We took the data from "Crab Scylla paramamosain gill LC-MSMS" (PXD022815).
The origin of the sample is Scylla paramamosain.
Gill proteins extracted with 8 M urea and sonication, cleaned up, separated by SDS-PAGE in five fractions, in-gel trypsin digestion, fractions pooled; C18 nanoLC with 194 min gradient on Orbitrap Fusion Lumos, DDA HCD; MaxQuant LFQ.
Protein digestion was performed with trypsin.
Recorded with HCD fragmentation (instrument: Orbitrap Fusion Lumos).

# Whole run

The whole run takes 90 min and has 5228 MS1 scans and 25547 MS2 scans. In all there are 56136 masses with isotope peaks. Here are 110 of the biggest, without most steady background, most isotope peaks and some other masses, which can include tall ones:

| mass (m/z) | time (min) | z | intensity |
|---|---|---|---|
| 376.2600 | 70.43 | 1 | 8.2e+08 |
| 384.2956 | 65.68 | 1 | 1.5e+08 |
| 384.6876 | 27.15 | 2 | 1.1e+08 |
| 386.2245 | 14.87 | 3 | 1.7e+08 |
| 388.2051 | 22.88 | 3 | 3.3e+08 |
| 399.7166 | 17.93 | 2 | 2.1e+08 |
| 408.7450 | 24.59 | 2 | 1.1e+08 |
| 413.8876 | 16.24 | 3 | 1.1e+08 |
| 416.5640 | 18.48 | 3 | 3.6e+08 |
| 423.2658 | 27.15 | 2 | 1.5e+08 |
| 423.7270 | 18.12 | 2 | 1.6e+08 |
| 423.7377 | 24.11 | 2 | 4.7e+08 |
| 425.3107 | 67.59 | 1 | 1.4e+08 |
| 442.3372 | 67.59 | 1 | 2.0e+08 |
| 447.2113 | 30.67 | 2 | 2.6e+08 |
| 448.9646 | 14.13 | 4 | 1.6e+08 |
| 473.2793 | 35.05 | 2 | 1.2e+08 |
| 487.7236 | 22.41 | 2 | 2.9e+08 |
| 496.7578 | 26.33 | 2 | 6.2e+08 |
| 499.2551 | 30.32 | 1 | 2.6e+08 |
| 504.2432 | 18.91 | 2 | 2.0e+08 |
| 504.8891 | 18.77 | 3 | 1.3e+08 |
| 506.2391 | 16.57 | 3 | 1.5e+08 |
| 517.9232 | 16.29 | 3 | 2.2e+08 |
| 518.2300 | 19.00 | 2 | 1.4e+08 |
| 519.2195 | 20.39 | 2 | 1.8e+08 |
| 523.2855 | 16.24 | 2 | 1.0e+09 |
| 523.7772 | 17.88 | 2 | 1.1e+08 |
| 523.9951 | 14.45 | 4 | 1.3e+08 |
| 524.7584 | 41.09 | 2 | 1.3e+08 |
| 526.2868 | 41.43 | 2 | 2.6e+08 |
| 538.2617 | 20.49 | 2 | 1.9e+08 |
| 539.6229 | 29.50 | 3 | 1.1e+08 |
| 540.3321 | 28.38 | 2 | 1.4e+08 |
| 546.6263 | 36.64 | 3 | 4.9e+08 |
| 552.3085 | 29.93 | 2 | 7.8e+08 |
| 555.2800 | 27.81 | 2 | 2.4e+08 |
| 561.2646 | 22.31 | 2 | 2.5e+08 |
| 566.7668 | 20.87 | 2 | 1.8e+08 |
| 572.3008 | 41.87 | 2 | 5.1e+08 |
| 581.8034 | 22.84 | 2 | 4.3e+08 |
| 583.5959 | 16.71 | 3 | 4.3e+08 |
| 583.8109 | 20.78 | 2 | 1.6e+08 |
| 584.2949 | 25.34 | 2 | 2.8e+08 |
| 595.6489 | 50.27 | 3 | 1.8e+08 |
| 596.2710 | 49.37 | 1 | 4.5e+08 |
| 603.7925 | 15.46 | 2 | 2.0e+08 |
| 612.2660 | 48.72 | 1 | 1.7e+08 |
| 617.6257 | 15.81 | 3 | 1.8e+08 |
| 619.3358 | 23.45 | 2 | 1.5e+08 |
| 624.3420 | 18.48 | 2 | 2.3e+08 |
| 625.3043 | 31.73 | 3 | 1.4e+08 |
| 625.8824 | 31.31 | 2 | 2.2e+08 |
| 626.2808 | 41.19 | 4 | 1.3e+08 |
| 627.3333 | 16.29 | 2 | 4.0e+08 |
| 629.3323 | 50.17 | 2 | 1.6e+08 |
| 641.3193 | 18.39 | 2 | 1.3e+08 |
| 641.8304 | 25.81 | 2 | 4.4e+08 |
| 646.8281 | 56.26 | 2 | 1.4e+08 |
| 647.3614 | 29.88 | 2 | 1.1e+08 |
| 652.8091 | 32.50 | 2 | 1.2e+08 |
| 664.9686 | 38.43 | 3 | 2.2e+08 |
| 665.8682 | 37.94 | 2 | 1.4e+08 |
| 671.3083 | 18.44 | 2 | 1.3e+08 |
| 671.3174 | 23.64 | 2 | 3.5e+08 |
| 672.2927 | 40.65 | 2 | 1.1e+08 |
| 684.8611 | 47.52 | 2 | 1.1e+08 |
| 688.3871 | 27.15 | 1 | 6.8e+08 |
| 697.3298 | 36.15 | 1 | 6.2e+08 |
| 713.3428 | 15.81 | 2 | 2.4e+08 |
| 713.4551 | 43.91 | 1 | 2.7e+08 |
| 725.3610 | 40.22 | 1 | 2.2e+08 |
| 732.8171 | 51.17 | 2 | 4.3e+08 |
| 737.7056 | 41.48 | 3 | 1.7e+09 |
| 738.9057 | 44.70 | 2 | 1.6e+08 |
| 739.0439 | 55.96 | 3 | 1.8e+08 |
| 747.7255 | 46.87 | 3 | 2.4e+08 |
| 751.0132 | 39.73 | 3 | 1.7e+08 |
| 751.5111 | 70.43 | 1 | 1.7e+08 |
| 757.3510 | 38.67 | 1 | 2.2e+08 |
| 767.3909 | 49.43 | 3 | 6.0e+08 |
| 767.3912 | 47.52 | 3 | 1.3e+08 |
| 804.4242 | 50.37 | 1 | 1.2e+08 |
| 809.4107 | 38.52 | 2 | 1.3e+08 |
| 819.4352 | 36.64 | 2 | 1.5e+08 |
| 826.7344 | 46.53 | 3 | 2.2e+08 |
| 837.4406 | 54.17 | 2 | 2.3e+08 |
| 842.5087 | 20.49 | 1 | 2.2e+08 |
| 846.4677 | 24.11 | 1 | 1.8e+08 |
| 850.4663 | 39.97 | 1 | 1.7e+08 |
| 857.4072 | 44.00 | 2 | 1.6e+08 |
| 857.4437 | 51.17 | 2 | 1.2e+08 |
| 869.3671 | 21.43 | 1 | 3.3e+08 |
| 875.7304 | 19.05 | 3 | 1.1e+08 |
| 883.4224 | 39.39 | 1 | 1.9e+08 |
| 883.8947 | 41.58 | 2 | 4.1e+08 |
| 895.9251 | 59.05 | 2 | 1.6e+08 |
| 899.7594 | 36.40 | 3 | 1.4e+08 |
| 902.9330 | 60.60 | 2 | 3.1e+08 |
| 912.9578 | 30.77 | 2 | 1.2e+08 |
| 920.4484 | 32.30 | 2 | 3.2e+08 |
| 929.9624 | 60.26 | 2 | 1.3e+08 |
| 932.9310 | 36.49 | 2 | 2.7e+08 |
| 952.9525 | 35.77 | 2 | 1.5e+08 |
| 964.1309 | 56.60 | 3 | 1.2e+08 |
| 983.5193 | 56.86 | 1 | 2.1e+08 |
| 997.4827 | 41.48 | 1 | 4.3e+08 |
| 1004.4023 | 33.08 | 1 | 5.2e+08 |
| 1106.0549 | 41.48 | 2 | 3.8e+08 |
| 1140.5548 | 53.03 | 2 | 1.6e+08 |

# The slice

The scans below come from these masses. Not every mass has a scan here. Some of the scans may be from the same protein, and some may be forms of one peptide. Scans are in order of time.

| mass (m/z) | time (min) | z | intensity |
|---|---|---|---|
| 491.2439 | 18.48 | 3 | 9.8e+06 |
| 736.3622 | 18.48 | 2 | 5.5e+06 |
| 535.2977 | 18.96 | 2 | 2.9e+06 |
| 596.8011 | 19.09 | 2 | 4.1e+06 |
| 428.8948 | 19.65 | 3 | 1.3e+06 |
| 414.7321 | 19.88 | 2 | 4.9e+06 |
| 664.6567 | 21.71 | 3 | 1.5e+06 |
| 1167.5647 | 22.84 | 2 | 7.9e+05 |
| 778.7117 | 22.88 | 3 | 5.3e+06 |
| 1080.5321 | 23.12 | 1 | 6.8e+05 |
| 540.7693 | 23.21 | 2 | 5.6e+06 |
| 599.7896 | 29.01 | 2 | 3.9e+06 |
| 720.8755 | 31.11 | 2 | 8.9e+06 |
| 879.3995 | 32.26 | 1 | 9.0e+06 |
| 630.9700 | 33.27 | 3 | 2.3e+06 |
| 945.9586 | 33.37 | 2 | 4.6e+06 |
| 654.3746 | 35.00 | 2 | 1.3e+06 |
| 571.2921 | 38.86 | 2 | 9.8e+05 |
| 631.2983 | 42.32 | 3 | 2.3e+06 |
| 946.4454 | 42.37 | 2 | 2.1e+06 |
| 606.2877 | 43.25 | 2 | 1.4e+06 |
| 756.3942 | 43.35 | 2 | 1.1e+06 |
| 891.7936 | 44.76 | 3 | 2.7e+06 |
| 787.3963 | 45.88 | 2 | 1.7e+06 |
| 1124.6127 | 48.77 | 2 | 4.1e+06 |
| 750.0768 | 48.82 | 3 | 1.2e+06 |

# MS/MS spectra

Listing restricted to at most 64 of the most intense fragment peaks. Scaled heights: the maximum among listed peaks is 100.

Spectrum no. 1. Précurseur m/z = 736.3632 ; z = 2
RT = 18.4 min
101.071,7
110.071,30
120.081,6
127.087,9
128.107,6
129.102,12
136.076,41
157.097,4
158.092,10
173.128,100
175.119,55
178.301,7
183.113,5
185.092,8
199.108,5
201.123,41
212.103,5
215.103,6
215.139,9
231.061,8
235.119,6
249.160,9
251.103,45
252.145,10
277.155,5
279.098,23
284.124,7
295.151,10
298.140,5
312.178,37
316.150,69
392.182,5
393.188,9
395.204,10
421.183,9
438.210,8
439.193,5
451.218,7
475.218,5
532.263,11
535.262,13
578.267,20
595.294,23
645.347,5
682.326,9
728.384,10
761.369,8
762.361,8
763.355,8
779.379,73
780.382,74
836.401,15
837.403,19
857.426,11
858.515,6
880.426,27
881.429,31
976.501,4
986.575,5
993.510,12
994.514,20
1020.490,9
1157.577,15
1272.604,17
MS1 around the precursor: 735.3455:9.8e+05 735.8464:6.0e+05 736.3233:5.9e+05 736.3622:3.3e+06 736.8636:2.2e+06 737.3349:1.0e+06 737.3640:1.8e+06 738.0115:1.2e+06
First choice: TVDYLTPSPGEHR (confident)
Source protein: Calponin-homology (CH) domain-containing protein (O3P69_012876, A0AAW0TUK1)
Peak identities:
- 173.128: a2
- 780.382: y7 M+1
- 779.379: y7
- 316.150: b3
- 175.119: y1
- 251.103: int. DY-CO
- 201.123: b2
- 136.076: imm(Y)
- 312.178: y2
- 110.071: imm(H)
- 880.426: y8
- 279.098: int. DY
- 595.294: y5
- 578.267: y5-NH3
- 993.510: y9
- 295.151: y2-NH3
- 158.092: y1-NH3
- 682.326: y6
- 421.183: int. PGEH
- 215.139: int. LT
- 249.160: int. YL-CO
- 185.092: int. PS
- 761.369: y7-H2O
- 284.124: int. PGE
- 215.103: int. VD
- 298.140: b3-H2O
- 392.182: int. DYL
- 277.155: int. YL
- 183.113: b2-H2O
- 199.108: int. TP
- 157.097: int. PS-CO

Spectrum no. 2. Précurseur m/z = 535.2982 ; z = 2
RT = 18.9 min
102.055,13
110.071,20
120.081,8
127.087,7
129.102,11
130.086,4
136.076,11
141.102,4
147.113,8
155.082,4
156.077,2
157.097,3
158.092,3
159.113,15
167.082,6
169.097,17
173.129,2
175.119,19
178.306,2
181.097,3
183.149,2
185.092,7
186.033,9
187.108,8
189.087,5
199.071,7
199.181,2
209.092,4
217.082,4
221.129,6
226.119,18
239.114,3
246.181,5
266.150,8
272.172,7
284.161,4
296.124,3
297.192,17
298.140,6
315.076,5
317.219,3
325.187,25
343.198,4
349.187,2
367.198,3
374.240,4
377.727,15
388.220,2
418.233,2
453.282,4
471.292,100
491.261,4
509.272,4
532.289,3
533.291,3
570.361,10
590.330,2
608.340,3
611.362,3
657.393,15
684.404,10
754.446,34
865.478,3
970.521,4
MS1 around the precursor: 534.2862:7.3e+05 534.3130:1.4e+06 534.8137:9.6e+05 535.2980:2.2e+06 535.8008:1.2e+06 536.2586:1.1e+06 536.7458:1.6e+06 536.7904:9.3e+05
First choice: VSEPSVPGAVK (confident)
Source protein: Calponin-homology (CH) domain-containing protein (O3P69_012876, A0AAW0TUK1)
Peak identities:
- 471.292: y5
- 754.446: y8
- 325.187: int. VPGA
- 226.119: int. PGA
- 169.097: b2-H2O
- 159.113: a2
- 657.393: y7
- 377.727: y8++
- 102.055: imm(E)
- 129.102: y1-H2O
- 570.361: y6
- 187.108: b2
- 147.113: y1
- 266.150: int. PSV-H2O
- 199.071: int. SE-H2O
- 127.087: int. PG-CO
- 185.092: int. PS
- 298.140: b3-H2O
- 167.082: int. PS-H2O
- 246.181: y2
- 189.087: int. SE-CO
- 284.161: int. PSV
- 217.082: int. SE
- 130.086: y1-NH3
- 970.521: y10
- 509.272: int. PSVPGA
- 374.240: y4
- 155.082: int. PG
- 157.097: int. PS-CO
- 865.478: y9-H2O
- 317.219: y3

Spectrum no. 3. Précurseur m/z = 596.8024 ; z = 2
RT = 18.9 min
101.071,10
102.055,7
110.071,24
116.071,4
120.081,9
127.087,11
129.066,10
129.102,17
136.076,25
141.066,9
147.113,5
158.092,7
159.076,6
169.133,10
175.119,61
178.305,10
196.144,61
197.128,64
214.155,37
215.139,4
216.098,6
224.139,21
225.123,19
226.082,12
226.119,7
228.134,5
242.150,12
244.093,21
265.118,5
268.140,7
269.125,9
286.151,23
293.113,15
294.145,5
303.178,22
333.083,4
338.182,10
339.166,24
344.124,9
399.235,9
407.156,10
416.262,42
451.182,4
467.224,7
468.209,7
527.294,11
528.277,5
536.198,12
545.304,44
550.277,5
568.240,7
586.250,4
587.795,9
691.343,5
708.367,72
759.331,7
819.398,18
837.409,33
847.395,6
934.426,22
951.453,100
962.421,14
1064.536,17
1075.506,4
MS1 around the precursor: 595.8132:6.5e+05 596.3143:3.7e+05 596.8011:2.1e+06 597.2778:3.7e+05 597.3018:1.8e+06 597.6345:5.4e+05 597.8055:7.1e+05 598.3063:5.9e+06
First choice: QLNEYEIQR (confident)
Source protein: RRM domain-containing protein (O3P69_001046, A0AAW0UPR3)
Peak identities:
- 951.453: y7
- 708.367: y5
- 175.119: y1
- 545.304: y4
- 416.262: y3
- 214.155: a2
- 837.409: y6
- 136.076: imm(Y)
- 339.166: b3-NH3
- 286.151: y2-NH3
- 303.178: y2
- 934.426: y7-NH3
- 244.093: int. NE
- 224.139: b2-H2O
- 225.123: b2-NH3
- 819.398: y6-H2O
- 1064.536: y8
- 293.113: int. EY
- 226.082: int. NE-H2O
- 242.150: b2
- 536.198: int. NEYE
- 527.294: y4-H2O
- 101.071: a1
- 338.182: b3-H2O
- 407.156: int. NEY
- 399.235: y3-NH3
- 587.795: precursor-H2O++
- 158.092: y1-NH3
- 468.209: b4-NH3
- 759.331: b6-H2O
- 467.224: b4-H2O
- 102.055: imm(E)
- 216.098: int. NE-CO
- 265.118: int. EY-CO
- 528.277: y4-NH3
- 228.134: int. LN
- 691.343: y5-NH3

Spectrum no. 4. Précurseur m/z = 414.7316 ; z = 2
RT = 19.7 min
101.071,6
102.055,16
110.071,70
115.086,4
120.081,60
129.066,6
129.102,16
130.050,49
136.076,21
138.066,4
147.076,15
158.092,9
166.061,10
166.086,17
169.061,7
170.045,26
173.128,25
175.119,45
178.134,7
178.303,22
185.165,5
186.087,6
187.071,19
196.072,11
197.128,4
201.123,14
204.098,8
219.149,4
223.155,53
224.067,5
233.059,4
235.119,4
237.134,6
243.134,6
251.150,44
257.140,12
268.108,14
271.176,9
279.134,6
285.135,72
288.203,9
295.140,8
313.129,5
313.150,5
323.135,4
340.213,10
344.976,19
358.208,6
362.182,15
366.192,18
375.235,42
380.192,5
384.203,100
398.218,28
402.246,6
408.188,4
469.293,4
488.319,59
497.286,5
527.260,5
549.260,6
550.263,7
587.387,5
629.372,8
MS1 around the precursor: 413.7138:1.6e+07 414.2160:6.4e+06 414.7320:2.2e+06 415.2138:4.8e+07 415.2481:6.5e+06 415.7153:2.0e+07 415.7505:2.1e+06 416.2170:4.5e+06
First choice: no reliable match

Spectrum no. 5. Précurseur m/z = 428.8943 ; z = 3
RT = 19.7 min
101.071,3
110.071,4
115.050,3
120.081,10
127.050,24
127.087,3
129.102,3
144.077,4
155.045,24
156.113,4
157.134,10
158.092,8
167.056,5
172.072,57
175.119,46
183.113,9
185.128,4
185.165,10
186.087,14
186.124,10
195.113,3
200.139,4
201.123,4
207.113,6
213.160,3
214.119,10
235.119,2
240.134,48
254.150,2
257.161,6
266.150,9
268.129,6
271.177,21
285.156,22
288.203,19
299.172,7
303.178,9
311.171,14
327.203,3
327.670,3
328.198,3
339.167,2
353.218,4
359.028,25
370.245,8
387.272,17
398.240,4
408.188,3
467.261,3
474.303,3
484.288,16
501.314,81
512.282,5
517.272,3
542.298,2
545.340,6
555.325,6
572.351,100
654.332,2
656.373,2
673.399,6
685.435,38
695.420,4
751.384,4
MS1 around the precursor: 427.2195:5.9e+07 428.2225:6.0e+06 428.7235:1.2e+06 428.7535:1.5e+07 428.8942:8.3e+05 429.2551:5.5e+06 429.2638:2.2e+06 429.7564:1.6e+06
First choice: IVSFSPHVDQR (leaning)
Source protein: Eukaryotic translation initiation factor 3 subunit B (O3P69_019701, A0AAW0SYA4), if the peptide is right
Peak identities:
- 175.119: y1
- 120.081: imm(F)
- 185.165: a2
- 303.178: y2
- 158.092: y1-NH3
- 110.071: imm(H)
- 751.384: y6
- 327.670: y5++
- 213.160: b2
- 517.272: y4
- 101.071: imm(Q)
- 654.332: y5

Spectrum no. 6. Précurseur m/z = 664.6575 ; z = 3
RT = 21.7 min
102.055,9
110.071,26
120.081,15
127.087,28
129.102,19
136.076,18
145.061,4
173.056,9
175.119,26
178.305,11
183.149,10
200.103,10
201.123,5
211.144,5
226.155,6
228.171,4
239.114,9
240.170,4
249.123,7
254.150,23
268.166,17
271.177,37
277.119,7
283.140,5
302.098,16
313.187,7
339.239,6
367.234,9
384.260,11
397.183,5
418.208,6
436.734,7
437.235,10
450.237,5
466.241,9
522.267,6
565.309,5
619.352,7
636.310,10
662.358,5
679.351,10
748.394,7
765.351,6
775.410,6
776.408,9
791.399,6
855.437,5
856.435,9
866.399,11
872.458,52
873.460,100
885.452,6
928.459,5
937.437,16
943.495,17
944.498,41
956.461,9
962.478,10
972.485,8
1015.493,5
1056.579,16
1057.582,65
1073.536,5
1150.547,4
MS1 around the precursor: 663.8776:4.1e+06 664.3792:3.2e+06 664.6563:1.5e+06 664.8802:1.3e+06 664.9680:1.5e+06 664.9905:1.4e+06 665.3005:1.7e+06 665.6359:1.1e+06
First choice: HTVQVNYGGVATENSPYR (confident)
Source protein: Calponin-homology (CH) domain-containing protein (O3P69_012876, A0AAW0TUK1)
Peak identities:
- 175.119: y1
- 110.071: imm(H)
- 136.076: imm(Y)
- 937.437: y8
- 866.399: y7
- 636.310: y5
- 679.351: b6
- 466.241: b4
- 102.055: imm(E)
- 239.114: b2
- 956.461: b9
- 765.351: y6
- 418.208: y3-NH3
- 522.267: y4
- 928.459: a9
- 565.309: b5
- 1150.547: y11

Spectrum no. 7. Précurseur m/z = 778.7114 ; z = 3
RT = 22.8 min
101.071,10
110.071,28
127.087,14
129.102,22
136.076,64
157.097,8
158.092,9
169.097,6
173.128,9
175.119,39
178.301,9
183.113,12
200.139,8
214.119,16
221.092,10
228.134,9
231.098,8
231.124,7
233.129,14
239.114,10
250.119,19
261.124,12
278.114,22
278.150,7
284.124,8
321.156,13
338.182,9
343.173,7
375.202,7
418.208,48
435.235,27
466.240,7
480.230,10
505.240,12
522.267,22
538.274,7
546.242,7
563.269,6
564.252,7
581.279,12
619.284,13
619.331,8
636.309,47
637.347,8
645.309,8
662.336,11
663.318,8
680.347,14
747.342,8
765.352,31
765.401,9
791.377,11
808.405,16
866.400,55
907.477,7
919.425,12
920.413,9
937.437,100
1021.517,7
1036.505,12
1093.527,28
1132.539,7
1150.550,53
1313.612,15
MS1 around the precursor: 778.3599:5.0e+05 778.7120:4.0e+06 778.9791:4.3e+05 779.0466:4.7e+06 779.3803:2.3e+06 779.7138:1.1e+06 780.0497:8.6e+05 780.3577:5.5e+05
Compared with scan 6, this peptide measures about 342.16 Da heavier. Recurring here: scan 6's y1, y4, y5, y6, y7, y8 and y11. Shifted by that mass: that scan's b2 to 581.279 (b5 here), b4 to 808.405 (b7 here), b5 to 907.477 (b8 here), b6 to 1021.517 (b9 here).
First choice: GNK[Carbamyl]HTVQVNYGGVATENSPYR (fairly confident)
Source protein: Calponin-homology (CH) domain-containing protein (O3P69_012876, A0AAW0TUK1)
Peak identities:
- 937.437: y8
- 136.076: imm(Y)
- 866.400: y7
- 1150.550: y11
- 418.208: y3-NH3
- 636.309: y5
- 175.119: y1
- 765.352: y6
- 110.071: imm(H)
- 1093.527: y10
- 435.235: y3
- 278.114: int. NY
- 129.102: int. GV-CO
- 522.267: y4
- 250.119: int. NY-CO
- 214.119: int. VN
- 808.405: b7
- 1313.612: y12
- 233.129: int. PY-CO
- 680.347: b6
- 619.284: y5-NH3
- 321.156: y2-NH3
- 581.279: b5
- 505.240: y4-NH3
- 261.124: int. PY
- 919.425: y8-H2O
- 1036.505: y9
- 791.377: b7-NH3
- 662.336: b6-H2O
- 221.092: int. YG
- 239.114: int. HT
- 101.071: imm(Q)
- 480.230: b4
- 228.134: int. VQ
- 338.182: y2
- 158.092: y1-NH3
- 920.413: y8-NH3
- 747.342: y6-H2O
- 663.318: b6-NH3
- 157.097: int. GV
- 200.139: int. VQ-CO
- 231.098: int. TE
- 1021.517: b9
- 343.173: b3
- 907.477: b8
- 564.252: b5-NH3
- 466.240: int. HTVQ
- 1132.539: y11-H2O
- 563.269: b5-H2O

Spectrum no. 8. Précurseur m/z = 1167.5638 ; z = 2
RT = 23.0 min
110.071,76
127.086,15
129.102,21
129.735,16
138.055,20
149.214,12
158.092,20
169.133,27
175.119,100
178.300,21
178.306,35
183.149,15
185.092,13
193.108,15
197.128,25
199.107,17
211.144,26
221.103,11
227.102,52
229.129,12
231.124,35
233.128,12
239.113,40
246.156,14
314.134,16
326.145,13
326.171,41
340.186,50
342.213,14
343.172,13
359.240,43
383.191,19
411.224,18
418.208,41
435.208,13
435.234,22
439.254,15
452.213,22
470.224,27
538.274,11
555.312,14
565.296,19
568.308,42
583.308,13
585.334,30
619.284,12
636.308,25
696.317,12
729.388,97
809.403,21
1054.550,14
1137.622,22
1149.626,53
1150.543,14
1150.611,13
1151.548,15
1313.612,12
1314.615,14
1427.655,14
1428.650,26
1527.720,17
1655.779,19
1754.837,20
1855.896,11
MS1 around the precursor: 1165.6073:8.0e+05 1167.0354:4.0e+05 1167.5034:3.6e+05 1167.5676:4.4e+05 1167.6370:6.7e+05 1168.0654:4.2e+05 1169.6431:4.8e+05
First choice: GNK[Carbamyl]HTVQVNYGGVATENSPYR (doubtful)
Source protein: Calponin-homology (CH) domain-containing protein (O3P69_012876, A0AAW0TUK1), if the peptide is right
Peak identities:
- 175.119: y1
- 110.071: imm(H)
- 418.208: y3-NH3
- 636.308: y5
- 435.234: y3
- 158.092: y1-NH3
- 1151.548: y11 M+1
- 1427.655: y13
- 1314.615: y12 M+1
- 1150.543: y11
- 343.172: b3
- 326.145: b3-NH3
- 1313.612: y12
- 619.284: y5-NH3

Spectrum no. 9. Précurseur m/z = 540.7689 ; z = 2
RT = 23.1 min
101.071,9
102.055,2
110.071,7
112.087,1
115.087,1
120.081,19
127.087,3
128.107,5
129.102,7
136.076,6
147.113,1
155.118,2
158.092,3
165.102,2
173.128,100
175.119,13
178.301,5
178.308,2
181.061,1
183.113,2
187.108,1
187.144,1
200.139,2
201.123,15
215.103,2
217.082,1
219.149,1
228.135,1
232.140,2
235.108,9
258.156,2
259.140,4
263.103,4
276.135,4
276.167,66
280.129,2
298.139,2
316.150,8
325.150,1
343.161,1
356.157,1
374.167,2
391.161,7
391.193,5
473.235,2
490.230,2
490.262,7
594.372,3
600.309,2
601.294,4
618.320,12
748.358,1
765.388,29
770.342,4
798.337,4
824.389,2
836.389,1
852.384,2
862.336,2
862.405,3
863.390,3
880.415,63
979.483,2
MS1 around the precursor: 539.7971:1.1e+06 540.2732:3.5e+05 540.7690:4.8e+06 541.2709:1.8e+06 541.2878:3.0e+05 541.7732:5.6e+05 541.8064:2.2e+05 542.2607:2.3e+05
First choice: TVDFQVDTR (confident)
Source protein: Calponin-homology (CH) domain-containing protein (O3P69_012876, A0AAW0TUK1)
Peak identities:
- 173.128: a2
- 276.167: y2
- 880.415: y7
- 765.388: y6
- 120.081: imm(F)
- 201.123: b2
- 175.119: y1
- 618.320: y5
- 235.108: int. DF-CO
- 101.071: imm(Q)
- 316.150: b3
- 391.161: int. DFQ
- 490.262: y4
- 391.193: y3
- 263.103: int. DF
- 601.294: y5-NH3
- 259.140: y2-NH3
- 276.135: int. FQ
- 158.092: y1-NH3
- 863.390: y7-NH3
- 862.405: y7-H2O
- 374.167: y3-NH3
- 215.103: int. VD
- 473.235: y4-NH3
- 183.113: b2-H2O
- 979.483: y8
- 298.139: b3-H2O
- 490.230: int. VDFQ
- 600.309: y5-H2O
- 200.139: int. QV-CO
- 258.156: y2-H2O
- 228.135: int. QV
- 343.161: int. QVD
- 217.082: int. DT
- 748.358: y6-NH3
- 187.108: int. VD-CO
- 112.087: imm(R-NH3)

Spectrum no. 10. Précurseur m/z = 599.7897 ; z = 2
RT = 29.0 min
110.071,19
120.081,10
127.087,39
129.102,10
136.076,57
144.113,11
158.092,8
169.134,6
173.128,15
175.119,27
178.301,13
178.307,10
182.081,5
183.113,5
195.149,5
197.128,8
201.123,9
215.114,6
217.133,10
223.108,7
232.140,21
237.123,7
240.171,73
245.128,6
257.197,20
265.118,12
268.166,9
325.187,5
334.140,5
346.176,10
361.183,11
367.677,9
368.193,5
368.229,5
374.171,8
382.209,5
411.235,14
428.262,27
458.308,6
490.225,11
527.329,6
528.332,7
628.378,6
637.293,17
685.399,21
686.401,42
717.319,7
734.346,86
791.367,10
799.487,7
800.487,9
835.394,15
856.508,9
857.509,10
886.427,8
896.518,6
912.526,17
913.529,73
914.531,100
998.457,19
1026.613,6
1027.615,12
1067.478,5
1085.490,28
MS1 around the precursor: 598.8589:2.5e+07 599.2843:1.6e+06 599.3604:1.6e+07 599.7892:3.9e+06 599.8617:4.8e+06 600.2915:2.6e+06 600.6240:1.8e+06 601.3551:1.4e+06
First choice: ISYTPFEEGR (confident)
Source protein: Calponin-homology (CH) domain-containing protein (O3P69_012876, A0AAW0TUK1)
Peak identities:
- 734.346: y6
- 136.076: imm(Y)
- 1085.490: y9
- 175.119: y1
- 232.140: y2
- 998.457: y8
- 637.293: y5
- 835.394: y7
- 173.128: a2
- 361.183: y3
- 490.225: y4
- 120.081: imm(F)
- 346.176: b3-H2O
- 367.677: y6++
- 201.123: b2
- 158.092: y1-NH3
- 374.171: int. PFE
- 717.319: y6-NH3
- 215.114: y2-NH3
- 1067.478: y9-H2O
- 183.113: b2-H2O

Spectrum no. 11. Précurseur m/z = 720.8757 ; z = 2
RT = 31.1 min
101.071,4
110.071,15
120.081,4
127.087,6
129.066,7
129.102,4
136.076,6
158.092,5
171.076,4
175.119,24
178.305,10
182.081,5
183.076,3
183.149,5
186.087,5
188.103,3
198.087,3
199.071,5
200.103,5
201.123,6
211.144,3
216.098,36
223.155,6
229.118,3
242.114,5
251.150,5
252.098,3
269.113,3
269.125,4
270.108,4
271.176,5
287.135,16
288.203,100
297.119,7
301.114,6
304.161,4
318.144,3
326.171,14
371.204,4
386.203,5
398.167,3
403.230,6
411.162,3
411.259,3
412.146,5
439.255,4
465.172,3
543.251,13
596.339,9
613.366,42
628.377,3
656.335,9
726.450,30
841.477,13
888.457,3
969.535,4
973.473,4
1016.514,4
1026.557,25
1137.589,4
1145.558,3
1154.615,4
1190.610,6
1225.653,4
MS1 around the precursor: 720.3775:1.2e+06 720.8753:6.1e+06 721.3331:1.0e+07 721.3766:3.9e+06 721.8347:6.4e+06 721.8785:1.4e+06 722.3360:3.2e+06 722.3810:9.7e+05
First choice: TNAQGQDIPIDIR (confident)
Source protein: Calponin-homology (CH) domain-containing protein (O3P69_012876, A0AAW0TUK1)
Peak identities:
- 288.203: y2
- 613.366: y5
- 216.098: b2
- 726.450: y6
- 1026.557: y9
- 175.119: y1
- 287.135: b3
- 326.171: int. DIP
- 841.477: y7
- 596.339: y5-NH3
- 201.123: int. DI-CO
- 301.114: int. GQD
- 403.230: y3
- 158.092: y1-NH3
- 271.176: y2-NH3
- 183.149: int. IP-CO
- 186.087: int. NA
- 200.103: int. AQ
- 386.203: y3-NH3
- 199.071: b2-NH3
- 1225.653: y11
- 270.108: b3-NH3
- 269.125: b3-H2O
- 1154.615: y10
- 969.535: y8
- 439.255: int. DIPI
- 1137.589: y10-NH3
- 101.071: imm(Q)
- 229.118: int. DI
- 198.087: b2-H2O
- 211.144: int. IP
- 188.103: a2
- 398.167: b4-NH3

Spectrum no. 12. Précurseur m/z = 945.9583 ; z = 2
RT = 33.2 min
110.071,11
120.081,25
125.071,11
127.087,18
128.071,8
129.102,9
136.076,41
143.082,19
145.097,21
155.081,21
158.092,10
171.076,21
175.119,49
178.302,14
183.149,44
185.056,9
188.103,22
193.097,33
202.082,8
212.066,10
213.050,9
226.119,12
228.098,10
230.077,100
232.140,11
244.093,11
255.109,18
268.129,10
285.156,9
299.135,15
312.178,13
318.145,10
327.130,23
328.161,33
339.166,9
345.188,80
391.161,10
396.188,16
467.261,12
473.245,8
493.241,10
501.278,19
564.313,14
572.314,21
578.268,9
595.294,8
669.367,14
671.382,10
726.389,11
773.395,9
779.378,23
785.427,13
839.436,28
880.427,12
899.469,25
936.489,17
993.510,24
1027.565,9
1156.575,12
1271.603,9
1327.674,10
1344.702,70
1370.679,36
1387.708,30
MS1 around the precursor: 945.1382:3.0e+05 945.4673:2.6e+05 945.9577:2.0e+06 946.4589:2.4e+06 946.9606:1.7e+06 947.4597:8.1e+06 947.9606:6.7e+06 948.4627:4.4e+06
Against scan 1, this peptide measures about 419.19 Da heavier. Shared peaks include scan 1's y1, y2, y5, y7, y8 and y9.
First choice: NGTFTVDYLTPSPGEHR (fairly confident)
Source protein: Calponin-homology (CH) domain-containing protein (O3P69_012876, A0AAW0TUK1)
Peak identities:
- 175.119: y1
- 136.076: imm(Y)
- 1370.679: y12
- 120.081: imm(F)
- 993.510: y9
- 779.378: y7
- 255.109: b3-H2O
- 312.178: y2
- 1156.575: y10
- 880.427: y8
- 110.071: imm(H)
- 158.092: y1-NH3
- 578.268: y5-NH3
- 339.166: int. PSPG
- 1271.603: y11
- 595.294: y5

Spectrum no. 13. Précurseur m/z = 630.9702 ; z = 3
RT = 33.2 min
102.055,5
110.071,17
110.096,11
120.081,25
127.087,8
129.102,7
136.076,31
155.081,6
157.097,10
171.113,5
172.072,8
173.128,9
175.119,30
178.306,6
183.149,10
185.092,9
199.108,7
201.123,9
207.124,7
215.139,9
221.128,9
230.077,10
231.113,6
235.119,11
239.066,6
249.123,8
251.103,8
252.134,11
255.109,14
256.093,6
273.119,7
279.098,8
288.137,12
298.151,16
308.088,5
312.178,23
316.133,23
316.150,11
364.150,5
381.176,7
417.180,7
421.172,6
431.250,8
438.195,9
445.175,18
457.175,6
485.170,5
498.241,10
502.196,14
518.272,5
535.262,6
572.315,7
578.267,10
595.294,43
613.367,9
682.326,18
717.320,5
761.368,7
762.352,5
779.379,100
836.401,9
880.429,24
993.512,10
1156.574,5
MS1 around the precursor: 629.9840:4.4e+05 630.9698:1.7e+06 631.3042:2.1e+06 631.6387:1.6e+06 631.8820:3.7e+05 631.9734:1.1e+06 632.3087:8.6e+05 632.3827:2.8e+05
Same neutral mass as scan 12, in a different charge state and at about the same time. Recurring here: that scan's y1, y2, y5, y7, y8, y9 and y10.
First choice: NGTFTVDYLTPSPGEHR (confident)
Source protein: Calponin-homology (CH) domain-containing protein (O3P69_012876, A0AAW0TUK1)
Peak identities:
- 779.379: y7
- 595.294: y5
- 136.076: imm(Y)
- 175.119: y1
- 120.081: imm(F)
- 880.429: y8
- 312.178: y2
- 682.326: y6
- 110.071: imm(H)
- 298.151: y5++
- 255.109: b3-H2O
- 316.150: int. TVD
- 993.512: y9
- 578.267: y5-NH3
- 157.097: int. PS-CO
- 498.241: y4
- 215.139: int. LT
- 185.092: int. PS
- 201.123: int. TV
- 173.128: int. TV-CO
- 221.128: int. TF-CO
- 127.087: int. PG-CO
- 249.123: int. TF
- 251.103: int. DY-CO
- 279.098: int. DY
- 172.072: b2
- 761.368: y7-H2O
- 199.108: int. TP
- 273.119: b3
- 231.113: int. TF-H2O
- 256.093: b3-NH3
- 155.081: int. PG
- 1156.574: y10
- 762.352: y7-NH3
- 171.113: int. TP-CO
- 102.055: imm(E)
- 717.320: b7-H2O

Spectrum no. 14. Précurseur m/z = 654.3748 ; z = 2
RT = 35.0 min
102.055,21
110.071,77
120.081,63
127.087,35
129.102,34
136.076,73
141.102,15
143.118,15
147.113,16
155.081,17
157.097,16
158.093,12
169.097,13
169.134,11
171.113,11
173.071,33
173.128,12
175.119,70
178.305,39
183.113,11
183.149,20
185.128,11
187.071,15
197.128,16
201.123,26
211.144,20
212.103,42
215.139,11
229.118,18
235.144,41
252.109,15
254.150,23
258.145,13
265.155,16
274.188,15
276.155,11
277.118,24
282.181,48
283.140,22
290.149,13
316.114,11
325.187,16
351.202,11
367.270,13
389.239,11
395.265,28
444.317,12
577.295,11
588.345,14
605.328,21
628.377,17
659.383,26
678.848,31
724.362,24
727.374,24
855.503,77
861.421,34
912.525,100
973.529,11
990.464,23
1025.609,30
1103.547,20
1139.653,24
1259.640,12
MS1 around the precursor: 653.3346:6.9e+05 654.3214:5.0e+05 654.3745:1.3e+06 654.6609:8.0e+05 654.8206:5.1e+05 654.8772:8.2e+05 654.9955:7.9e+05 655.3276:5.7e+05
First choice: APNLGPVAASALAR (confident)
Source protein: Non-specific serine/threonine protein kinase (O3P69_018786, A0AAW0STH6)
Peak identities:
- 912.525: y10
- 855.503: y9
- 175.119: y1
- 1025.609: y11
- 659.383: y7
- 1139.653: y12
- 254.150: int. GPV
- 283.140: b3
- 325.187: int. PNL
- 141.102: a2
- 588.345: y6
- 169.097: b2
- 158.093: y1-NH3

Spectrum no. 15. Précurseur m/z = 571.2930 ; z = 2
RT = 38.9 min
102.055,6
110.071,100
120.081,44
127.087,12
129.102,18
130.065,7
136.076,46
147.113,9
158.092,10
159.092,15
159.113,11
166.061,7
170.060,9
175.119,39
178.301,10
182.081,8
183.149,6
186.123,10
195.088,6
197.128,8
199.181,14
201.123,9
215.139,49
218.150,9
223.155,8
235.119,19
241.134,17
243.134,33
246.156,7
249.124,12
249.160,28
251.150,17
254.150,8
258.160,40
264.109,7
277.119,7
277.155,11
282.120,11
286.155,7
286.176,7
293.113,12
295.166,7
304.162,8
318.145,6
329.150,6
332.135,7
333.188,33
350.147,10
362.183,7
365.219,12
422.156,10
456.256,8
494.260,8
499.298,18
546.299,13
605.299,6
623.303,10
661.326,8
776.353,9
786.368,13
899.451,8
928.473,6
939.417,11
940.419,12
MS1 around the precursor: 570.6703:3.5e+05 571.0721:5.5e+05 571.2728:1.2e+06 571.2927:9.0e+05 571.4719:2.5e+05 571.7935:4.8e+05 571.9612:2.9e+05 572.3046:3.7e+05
First choice: LELYEEFAK (confident)
Source protein: RRM domain-containing protein (O3P69_001046, A0AAW0UPR3)
Peak identities:
- 215.139: a2
- 136.076: imm(Y)
- 120.081: imm(F)
- 243.134: b2
- 129.102: y1-H2O
- 786.368: y6
- 365.219: y3
- 422.156: int. YEE
- 623.303: y5
- 147.113: y1
- 201.123: y2-NH3
- 218.150: y2
- 899.451: y7
- 494.260: y4
- 102.055: imm(E)
- 605.299: y5-H2O
Likely also present: DPHLEQLSHTFNPLSGHYDDGGVSAR/5 at m/z 570.67, with y1 175.119, y2 246.156, y3 333.188, b3 350.147, y6 546.299, y7 661.326, y8 776.353, y9 939.417

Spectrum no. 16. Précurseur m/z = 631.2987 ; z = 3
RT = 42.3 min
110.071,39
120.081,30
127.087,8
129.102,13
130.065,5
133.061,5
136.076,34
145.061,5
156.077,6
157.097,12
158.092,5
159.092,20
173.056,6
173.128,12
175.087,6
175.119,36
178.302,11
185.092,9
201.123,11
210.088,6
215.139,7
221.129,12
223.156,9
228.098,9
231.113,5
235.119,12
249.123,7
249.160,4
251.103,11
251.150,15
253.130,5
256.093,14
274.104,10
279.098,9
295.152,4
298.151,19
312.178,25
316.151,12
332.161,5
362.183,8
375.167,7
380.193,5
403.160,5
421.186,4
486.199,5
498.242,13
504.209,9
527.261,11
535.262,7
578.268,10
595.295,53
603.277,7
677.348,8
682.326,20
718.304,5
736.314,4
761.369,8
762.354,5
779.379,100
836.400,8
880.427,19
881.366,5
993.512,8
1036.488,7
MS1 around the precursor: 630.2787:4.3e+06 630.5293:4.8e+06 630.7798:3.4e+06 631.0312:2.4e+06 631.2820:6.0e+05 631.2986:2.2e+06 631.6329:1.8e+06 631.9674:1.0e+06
Against scan 12, the neutral mass is about 0.97 Da heavier. Recurring here: scan 12's y1, y2, y5, y7, y8 and y9.
First choice: N[Deamidated]GTFTVDYLTPSPGEHR (confident)
Source protein: Calponin-homology (CH) domain-containing protein (O3P69_012876, A0AAW0TUK1)
Peak identities:
- 779.379: y7
- 595.295: y5
- 110.071: imm(H)
- 175.119: y1
- 136.076: imm(Y)
- 120.081: imm(F)
- 312.178: y2
- 682.326: y6
- 298.151: y5++
- 880.427: y8
- 256.093: b3-H2O
- 498.242: y4
- 173.128: int. TV-CO
- 157.097: int. PS-CO
- 316.151: int. TVD
- 221.129: int. TF-CO
- 251.103: int. DY-CO
- 201.123: int. TV
- 274.104: b3
- 578.268: y5-NH3
- 185.092: int. PS
- 504.209: b5-H2O
- 279.098: int. DY
- 761.369: y7-H2O
- 993.512: y9
- 215.139: int. LT
- 603.277: b6-H2O
- 249.123: int. TF
- 173.056: b2
- 762.354: y7-NH3
- 718.304: b7-H2O
- 881.366: b8-H2O
- 145.061: a2
- 158.092: y1-NH3
- 231.113: int. TF-H2O
- 403.160: b4-H2O
- 421.186: int. PGEH
- 736.314: b7
- 295.152: y2-NH3

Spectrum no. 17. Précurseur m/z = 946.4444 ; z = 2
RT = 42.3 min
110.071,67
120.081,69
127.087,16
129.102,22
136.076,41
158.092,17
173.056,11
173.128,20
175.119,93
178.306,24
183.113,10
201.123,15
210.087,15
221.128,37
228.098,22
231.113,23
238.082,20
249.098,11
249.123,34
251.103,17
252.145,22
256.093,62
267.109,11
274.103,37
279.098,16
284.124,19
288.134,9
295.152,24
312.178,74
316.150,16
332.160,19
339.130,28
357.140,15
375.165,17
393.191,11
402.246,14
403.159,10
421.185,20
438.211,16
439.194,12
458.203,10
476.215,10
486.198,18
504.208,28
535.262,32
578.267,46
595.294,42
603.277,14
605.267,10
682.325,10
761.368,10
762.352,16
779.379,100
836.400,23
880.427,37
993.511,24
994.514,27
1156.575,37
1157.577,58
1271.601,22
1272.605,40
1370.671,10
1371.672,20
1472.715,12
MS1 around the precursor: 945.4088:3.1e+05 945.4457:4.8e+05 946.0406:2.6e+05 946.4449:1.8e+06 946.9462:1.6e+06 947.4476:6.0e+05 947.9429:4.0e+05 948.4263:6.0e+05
Same neutral mass as scan 16, at another charge and at about the same time. Shared peaks include that scan's b3, y1, y2, y5, y6, y7, y8 and y9.
First choice: N[Deamidated]GTFTVDYLTPSPGEHR (fairly confident)
Source protein: Calponin-homology (CH) domain-containing protein (O3P69_012876, A0AAW0TUK1)
Peak identities:
- 779.379: y7
- 175.119: y1
- 312.178: y2
- 120.081: imm(F)
- 110.071: imm(H)
- 256.093: b3-H2O
- 578.267: y5-NH3
- 595.294: y5
- 136.076: imm(Y)
- 880.427: y8
- 274.103: b3
- 221.128: int. TF-CO
- 1156.575: y10
- 249.123: int. TF
- 504.208: b5-H2O
- 994.514: y9 M+1
- 295.152: y2-NH3
- 993.511: y9
- 231.113: int. TF-H2O
- 1271.601: y11
- 421.185: int. PGEH
- 173.128: int. TV-CO
- 284.124: int. PGE
- 158.092: y1-NH3
- 251.103: int. DY-CO
- 762.352: y7-NH3
- 316.150: int. TVD
- 279.098: int. DY
- 201.123: int. TV
- 603.277: b6-H2O
- 173.056: b2
- 267.109: int. EH
- 249.098: int. EH-H2O
- 682.325: y6
- 1370.671: y12
- 183.113: int. TV-H2O
- 403.159: b4-H2O
- 605.267: int. PSPGEH
- 761.368: y7-H2O

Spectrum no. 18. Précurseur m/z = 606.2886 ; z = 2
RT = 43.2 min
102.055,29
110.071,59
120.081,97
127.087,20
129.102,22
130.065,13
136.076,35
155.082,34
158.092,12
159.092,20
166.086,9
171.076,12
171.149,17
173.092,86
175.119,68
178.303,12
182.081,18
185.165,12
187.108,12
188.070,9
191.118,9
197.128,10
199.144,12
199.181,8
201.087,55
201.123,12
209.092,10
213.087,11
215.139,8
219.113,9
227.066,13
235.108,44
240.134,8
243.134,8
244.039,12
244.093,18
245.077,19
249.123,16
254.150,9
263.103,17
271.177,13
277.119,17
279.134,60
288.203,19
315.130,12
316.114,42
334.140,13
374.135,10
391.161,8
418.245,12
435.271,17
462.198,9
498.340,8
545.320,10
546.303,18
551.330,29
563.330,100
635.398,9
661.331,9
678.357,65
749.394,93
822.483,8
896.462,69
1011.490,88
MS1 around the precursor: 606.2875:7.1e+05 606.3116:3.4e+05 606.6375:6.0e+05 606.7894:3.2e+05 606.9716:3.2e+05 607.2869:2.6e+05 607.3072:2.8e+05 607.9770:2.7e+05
First choice: AEDFADQFLR (confident)
Source protein: Surfeit locus protein 4 homolog (O3P69_013923, A0AAW0SQF9)
Peak identities:
- 563.330: y4
- 120.081: imm(F)
- 749.394: y6
- 1011.490: y8
- 173.092: a2
- 896.462: y7
- 175.119: y1
- 678.357: y5
- 201.087: b2
- 235.108: int. DF-CO
- 316.114: b3
- 102.055: imm(E)
- 245.077: int. ED
- 288.203: y2
- 546.303: y4-NH3
- 244.093: int. DQ
- 435.271: y3
- 263.103: int. DF
- 227.066: int. ED-H2O
- 271.177: y2-NH3
- 334.140: int. DFA
- 315.130: int. ADQ
- 158.092: y1-NH3
- 418.245: y3-NH3
- 545.320: y4-H2O
- 219.113: int. FA
- 191.118: int. FA-CO
- 462.198: int. FADQ
- 661.331: y5-NH3
- 391.161: int. DQF

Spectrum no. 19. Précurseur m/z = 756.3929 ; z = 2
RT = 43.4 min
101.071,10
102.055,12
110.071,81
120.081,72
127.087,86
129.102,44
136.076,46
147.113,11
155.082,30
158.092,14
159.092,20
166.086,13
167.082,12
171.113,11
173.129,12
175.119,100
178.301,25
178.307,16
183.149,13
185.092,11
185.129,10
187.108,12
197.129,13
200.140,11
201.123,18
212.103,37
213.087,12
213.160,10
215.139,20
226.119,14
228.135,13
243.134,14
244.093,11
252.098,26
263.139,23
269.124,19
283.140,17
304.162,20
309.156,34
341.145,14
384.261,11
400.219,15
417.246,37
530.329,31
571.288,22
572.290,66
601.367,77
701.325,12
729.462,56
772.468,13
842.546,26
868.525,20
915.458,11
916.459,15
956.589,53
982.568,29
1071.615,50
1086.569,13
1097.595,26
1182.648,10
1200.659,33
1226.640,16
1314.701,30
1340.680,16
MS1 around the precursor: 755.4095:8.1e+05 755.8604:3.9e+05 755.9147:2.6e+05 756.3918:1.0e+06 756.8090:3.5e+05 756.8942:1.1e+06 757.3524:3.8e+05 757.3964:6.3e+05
First choice: unassigned

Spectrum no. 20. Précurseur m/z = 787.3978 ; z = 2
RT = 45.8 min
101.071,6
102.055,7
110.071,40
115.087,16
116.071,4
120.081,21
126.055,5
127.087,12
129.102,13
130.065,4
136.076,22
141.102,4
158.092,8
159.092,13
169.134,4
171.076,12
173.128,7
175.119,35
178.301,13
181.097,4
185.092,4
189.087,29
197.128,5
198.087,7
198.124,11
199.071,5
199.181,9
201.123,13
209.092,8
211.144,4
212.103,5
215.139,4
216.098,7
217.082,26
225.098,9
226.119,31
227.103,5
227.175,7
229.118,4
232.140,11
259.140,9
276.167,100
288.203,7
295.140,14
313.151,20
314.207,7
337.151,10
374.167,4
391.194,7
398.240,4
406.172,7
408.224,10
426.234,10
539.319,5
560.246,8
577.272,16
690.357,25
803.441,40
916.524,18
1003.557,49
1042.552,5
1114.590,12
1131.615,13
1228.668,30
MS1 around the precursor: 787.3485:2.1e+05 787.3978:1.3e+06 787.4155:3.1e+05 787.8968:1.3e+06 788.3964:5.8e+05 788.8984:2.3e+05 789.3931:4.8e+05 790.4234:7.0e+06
First choice: SEEPQSIIIWDTR (confident)
Source protein: Eukaryotic translation initiation factor 3 subunit B (O3P69_019701, A0AAW0SYA4)
Peak identities:
- 276.167: y2
- 1003.557: y8
- 803.441: y6
- 175.119: y1
- 226.119: int. PQ
- 1228.668: y10
- 189.087: a2
- 217.082: b2
- 690.357: y5
- 313.151: int. PQS
- 916.524: y7
- 577.272: y4
- 295.140: int. PQS-H2O
- 1131.615: y9
- 159.092: imm(W)
- 201.123: int. SI
- 1114.590: y9-NH3
- 198.124: int. PQ-CO
- 426.234: int. PQSI
- 199.181: int. II-CO
- 259.140: y2-NH3
- 158.092: y1-NH3
- 560.246: y4-NH3
- 209.092: int. EP-H2O
- 391.194: y3
- 173.128: int. SI-CO
- 198.087: int. QS-H2O
- 102.055: imm(E)
- 227.175: int. II
- 314.207: int. SII
- 216.098: int. QS
- 101.071: imm(Q)
- 199.071: b2-H2O
- 539.319: int. PQSII
- 227.103: int. EP
- 374.167: y3-NH3

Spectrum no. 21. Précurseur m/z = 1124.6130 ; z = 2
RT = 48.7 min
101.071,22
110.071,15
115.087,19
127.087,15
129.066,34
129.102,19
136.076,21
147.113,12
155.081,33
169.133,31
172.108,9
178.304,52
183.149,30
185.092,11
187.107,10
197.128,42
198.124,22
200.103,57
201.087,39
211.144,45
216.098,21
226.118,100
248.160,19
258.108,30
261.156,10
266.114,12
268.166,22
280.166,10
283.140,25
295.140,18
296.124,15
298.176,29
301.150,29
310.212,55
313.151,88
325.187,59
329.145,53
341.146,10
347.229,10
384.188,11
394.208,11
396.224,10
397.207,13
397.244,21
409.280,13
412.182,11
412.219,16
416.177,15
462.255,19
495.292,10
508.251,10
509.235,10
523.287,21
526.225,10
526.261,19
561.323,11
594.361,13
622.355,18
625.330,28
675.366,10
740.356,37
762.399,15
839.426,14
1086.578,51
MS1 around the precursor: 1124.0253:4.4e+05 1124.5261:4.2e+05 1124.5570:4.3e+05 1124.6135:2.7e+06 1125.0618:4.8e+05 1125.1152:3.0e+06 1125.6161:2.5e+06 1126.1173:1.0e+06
First choice: AGAEIPQSPIVVPVQSNVDVTK (confident)
Source protein: Calponin-homology (CH) domain-containing protein (O3P69_012876, A0AAW0TUK1)
Peak identities:
- 313.151: int. PQS
- 325.187: int. PVQ
- 200.103: b3
- 310.212: int. PIV
- 329.145: b4
- 1086.578: y10
- 129.066: b2
- 258.108: int. GAE
- 298.176: int. SPI
- 301.150: a4
- 625.330: int. PVQSNV
- 101.071: a2
- 523.287: int. PQSPI
- 397.244: int. SPIV
- 248.160: y2
- 526.261: int. PVQSN
- 462.255: y4
- 129.102: y1-H2O
- 295.140: int. PQS-H2O
- 622.355: int. PQSPIV
- 412.219: int. PVQS
- 416.177: int. SNVD
- 762.399: y7
- 409.280: int. PIVV
- 147.113: y1
- 561.323: y5
- 675.366: y6
- 280.166: int. SPI-H2O
- 347.229: y3
- 172.108: a3

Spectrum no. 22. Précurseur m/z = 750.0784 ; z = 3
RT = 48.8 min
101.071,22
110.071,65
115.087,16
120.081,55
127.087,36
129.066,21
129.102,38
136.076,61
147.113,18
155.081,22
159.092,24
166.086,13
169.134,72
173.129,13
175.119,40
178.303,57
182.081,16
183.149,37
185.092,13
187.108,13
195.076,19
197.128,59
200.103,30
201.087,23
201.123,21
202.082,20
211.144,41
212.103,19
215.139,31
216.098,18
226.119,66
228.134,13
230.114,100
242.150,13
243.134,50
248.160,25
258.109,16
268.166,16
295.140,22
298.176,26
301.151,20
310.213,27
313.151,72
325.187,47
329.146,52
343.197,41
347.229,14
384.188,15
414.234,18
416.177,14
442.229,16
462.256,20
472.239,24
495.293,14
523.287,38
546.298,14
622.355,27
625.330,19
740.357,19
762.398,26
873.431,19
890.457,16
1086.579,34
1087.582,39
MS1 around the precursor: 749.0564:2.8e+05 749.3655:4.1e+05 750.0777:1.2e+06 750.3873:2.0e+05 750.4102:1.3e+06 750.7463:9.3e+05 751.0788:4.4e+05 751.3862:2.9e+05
The same neutral mass as scan 21, at another charge and at about the same time. Recurring here: that scan's b3, b4, y1, y2, y3, y4, y7 and y10.
First choice: AGAEIPQSPIVVPVQSNVDVTK (confident)
Source protein: Calponin-homology (CH) domain-containing protein (O3P69_012876, A0AAW0TUK1)
Peak identities:
- 329.146: b4
- 1087.582: y10 M+1
- 129.102: y1-H2O
- 1086.579: y10
- 200.103: b3
- 762.398: y7
- 248.160: y2
- 101.071: a2
- 129.066: b2
- 301.151: a4
- 462.256: y4
- 873.431: y8-NH3
- 147.113: y1
- 414.234: a5
- 442.229: b5
- 890.457: y8
- 347.229: y3

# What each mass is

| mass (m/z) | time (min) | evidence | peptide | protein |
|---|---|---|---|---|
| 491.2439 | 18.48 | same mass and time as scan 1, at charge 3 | TVDYLTPSPGEHR | Calponin-homology (CH) domain-containing protein (A0AAW0TUK1) |
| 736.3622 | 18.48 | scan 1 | TVDYLTPSPGEHR | Calponin-homology (CH) domain-containing protein (A0AAW0TUK1) |
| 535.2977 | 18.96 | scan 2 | VSEPSVPGAVK | Calponin-homology (CH) domain-containing protein (A0AAW0TUK1) |
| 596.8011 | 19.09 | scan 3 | QLNEYEIQR | RRM domain-containing protein (A0AAW0UPR3) |
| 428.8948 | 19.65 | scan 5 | IVSFSPHVDQR (uncertain) | Eukaryotic translation initiation factor 3 subunit B (A0AAW0SYA4), if the peptide is right |
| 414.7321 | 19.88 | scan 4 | no label | - |
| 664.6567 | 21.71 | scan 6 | HTVQVNYGGVATENSPYR | Calponin-homology (CH) domain-containing protein (A0AAW0TUK1) |
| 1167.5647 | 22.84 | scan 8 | GNK[Carbamyl]HTVQVNYGGVATENSPYR (only a guess) | Calponin-homology (CH) domain-containing protein (A0AAW0TUK1), if the peptide is right |
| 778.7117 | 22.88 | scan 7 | GNK[Carbamyl]HTVQVNYGGVATENSPYR | Calponin-homology (CH) domain-containing protein (A0AAW0TUK1) |
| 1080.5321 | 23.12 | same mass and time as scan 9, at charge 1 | TVDFQVDTR | Calponin-homology (CH) domain-containing protein (A0AAW0TUK1) |
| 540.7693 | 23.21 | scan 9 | TVDFQVDTR | Calponin-homology (CH) domain-containing protein (A0AAW0TUK1) |
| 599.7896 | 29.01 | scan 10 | ISYTPFEEGR | Calponin-homology (CH) domain-containing protein (A0AAW0TUK1) |
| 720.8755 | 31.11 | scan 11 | TNAQGQDIPIDIR | Calponin-homology (CH) domain-containing protein (A0AAW0TUK1) |
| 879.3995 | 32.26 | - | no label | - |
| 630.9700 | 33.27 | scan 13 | NGTFTVDYLTPSPGEHR | Calponin-homology (CH) domain-containing protein (A0AAW0TUK1) |
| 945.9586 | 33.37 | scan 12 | NGTFTVDYLTPSPGEHR | Calponin-homology (CH) domain-containing protein (A0AAW0TUK1) |
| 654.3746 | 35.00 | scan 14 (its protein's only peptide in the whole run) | APNLGPVAASALAR | Non-specific serine/threonine protein kinase (A0AAW0STH6) (rests on one peptide) |
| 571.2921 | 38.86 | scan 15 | LELYEEFAK | RRM domain-containing protein (A0AAW0UPR3) |
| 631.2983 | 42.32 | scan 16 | N[Deamidated]GTFTVDYLTPSPGEHR | Calponin-homology (CH) domain-containing protein (A0AAW0TUK1) |
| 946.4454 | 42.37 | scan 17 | N[Deamidated]GTFTVDYLTPSPGEHR | Calponin-homology (CH) domain-containing protein (A0AAW0TUK1) |
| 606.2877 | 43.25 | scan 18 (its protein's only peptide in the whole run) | AEDFADQFLR | Surfeit locus protein 4 homolog (A0AAW0SQF9) (rests on one peptide) |
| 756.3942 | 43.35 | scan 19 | no label | - |
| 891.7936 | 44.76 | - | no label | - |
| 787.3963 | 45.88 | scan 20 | SEEPQSIIIWDTR | Eukaryotic translation initiation factor 3 subunit B (A0AAW0SYA4) |
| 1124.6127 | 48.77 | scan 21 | AGAEIPQSPIVVPVQSNVDVTK | Calponin-homology (CH) domain-containing protein (A0AAW0TUK1) |
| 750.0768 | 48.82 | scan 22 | AGAEIPQSPIVVPVQSNVDVTK | Calponin-homology (CH) domain-containing protein (A0AAW0TUK1) |

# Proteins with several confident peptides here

- Scans 1, 2, 6, 7, 9, 10, 11, 12, 13, 16, 17, 21 and 22: 9 peptides of Calponin-homology (CH) domain-containing protein (O3P69_012876, A0AAW0TUK1). These scans cover residues 684-692, 732-752, 755-765, 800-812, 816-832, 838-859 and 1119-1128 of its 1153 residues. Scan 8 may belong here too.
- Scans 3 and 15: 2 peptides of RRM domain-containing protein (O3P69_001046, A0AAW0UPR3). These scans cover residues 277-285 and 312-320 of its 682 residues.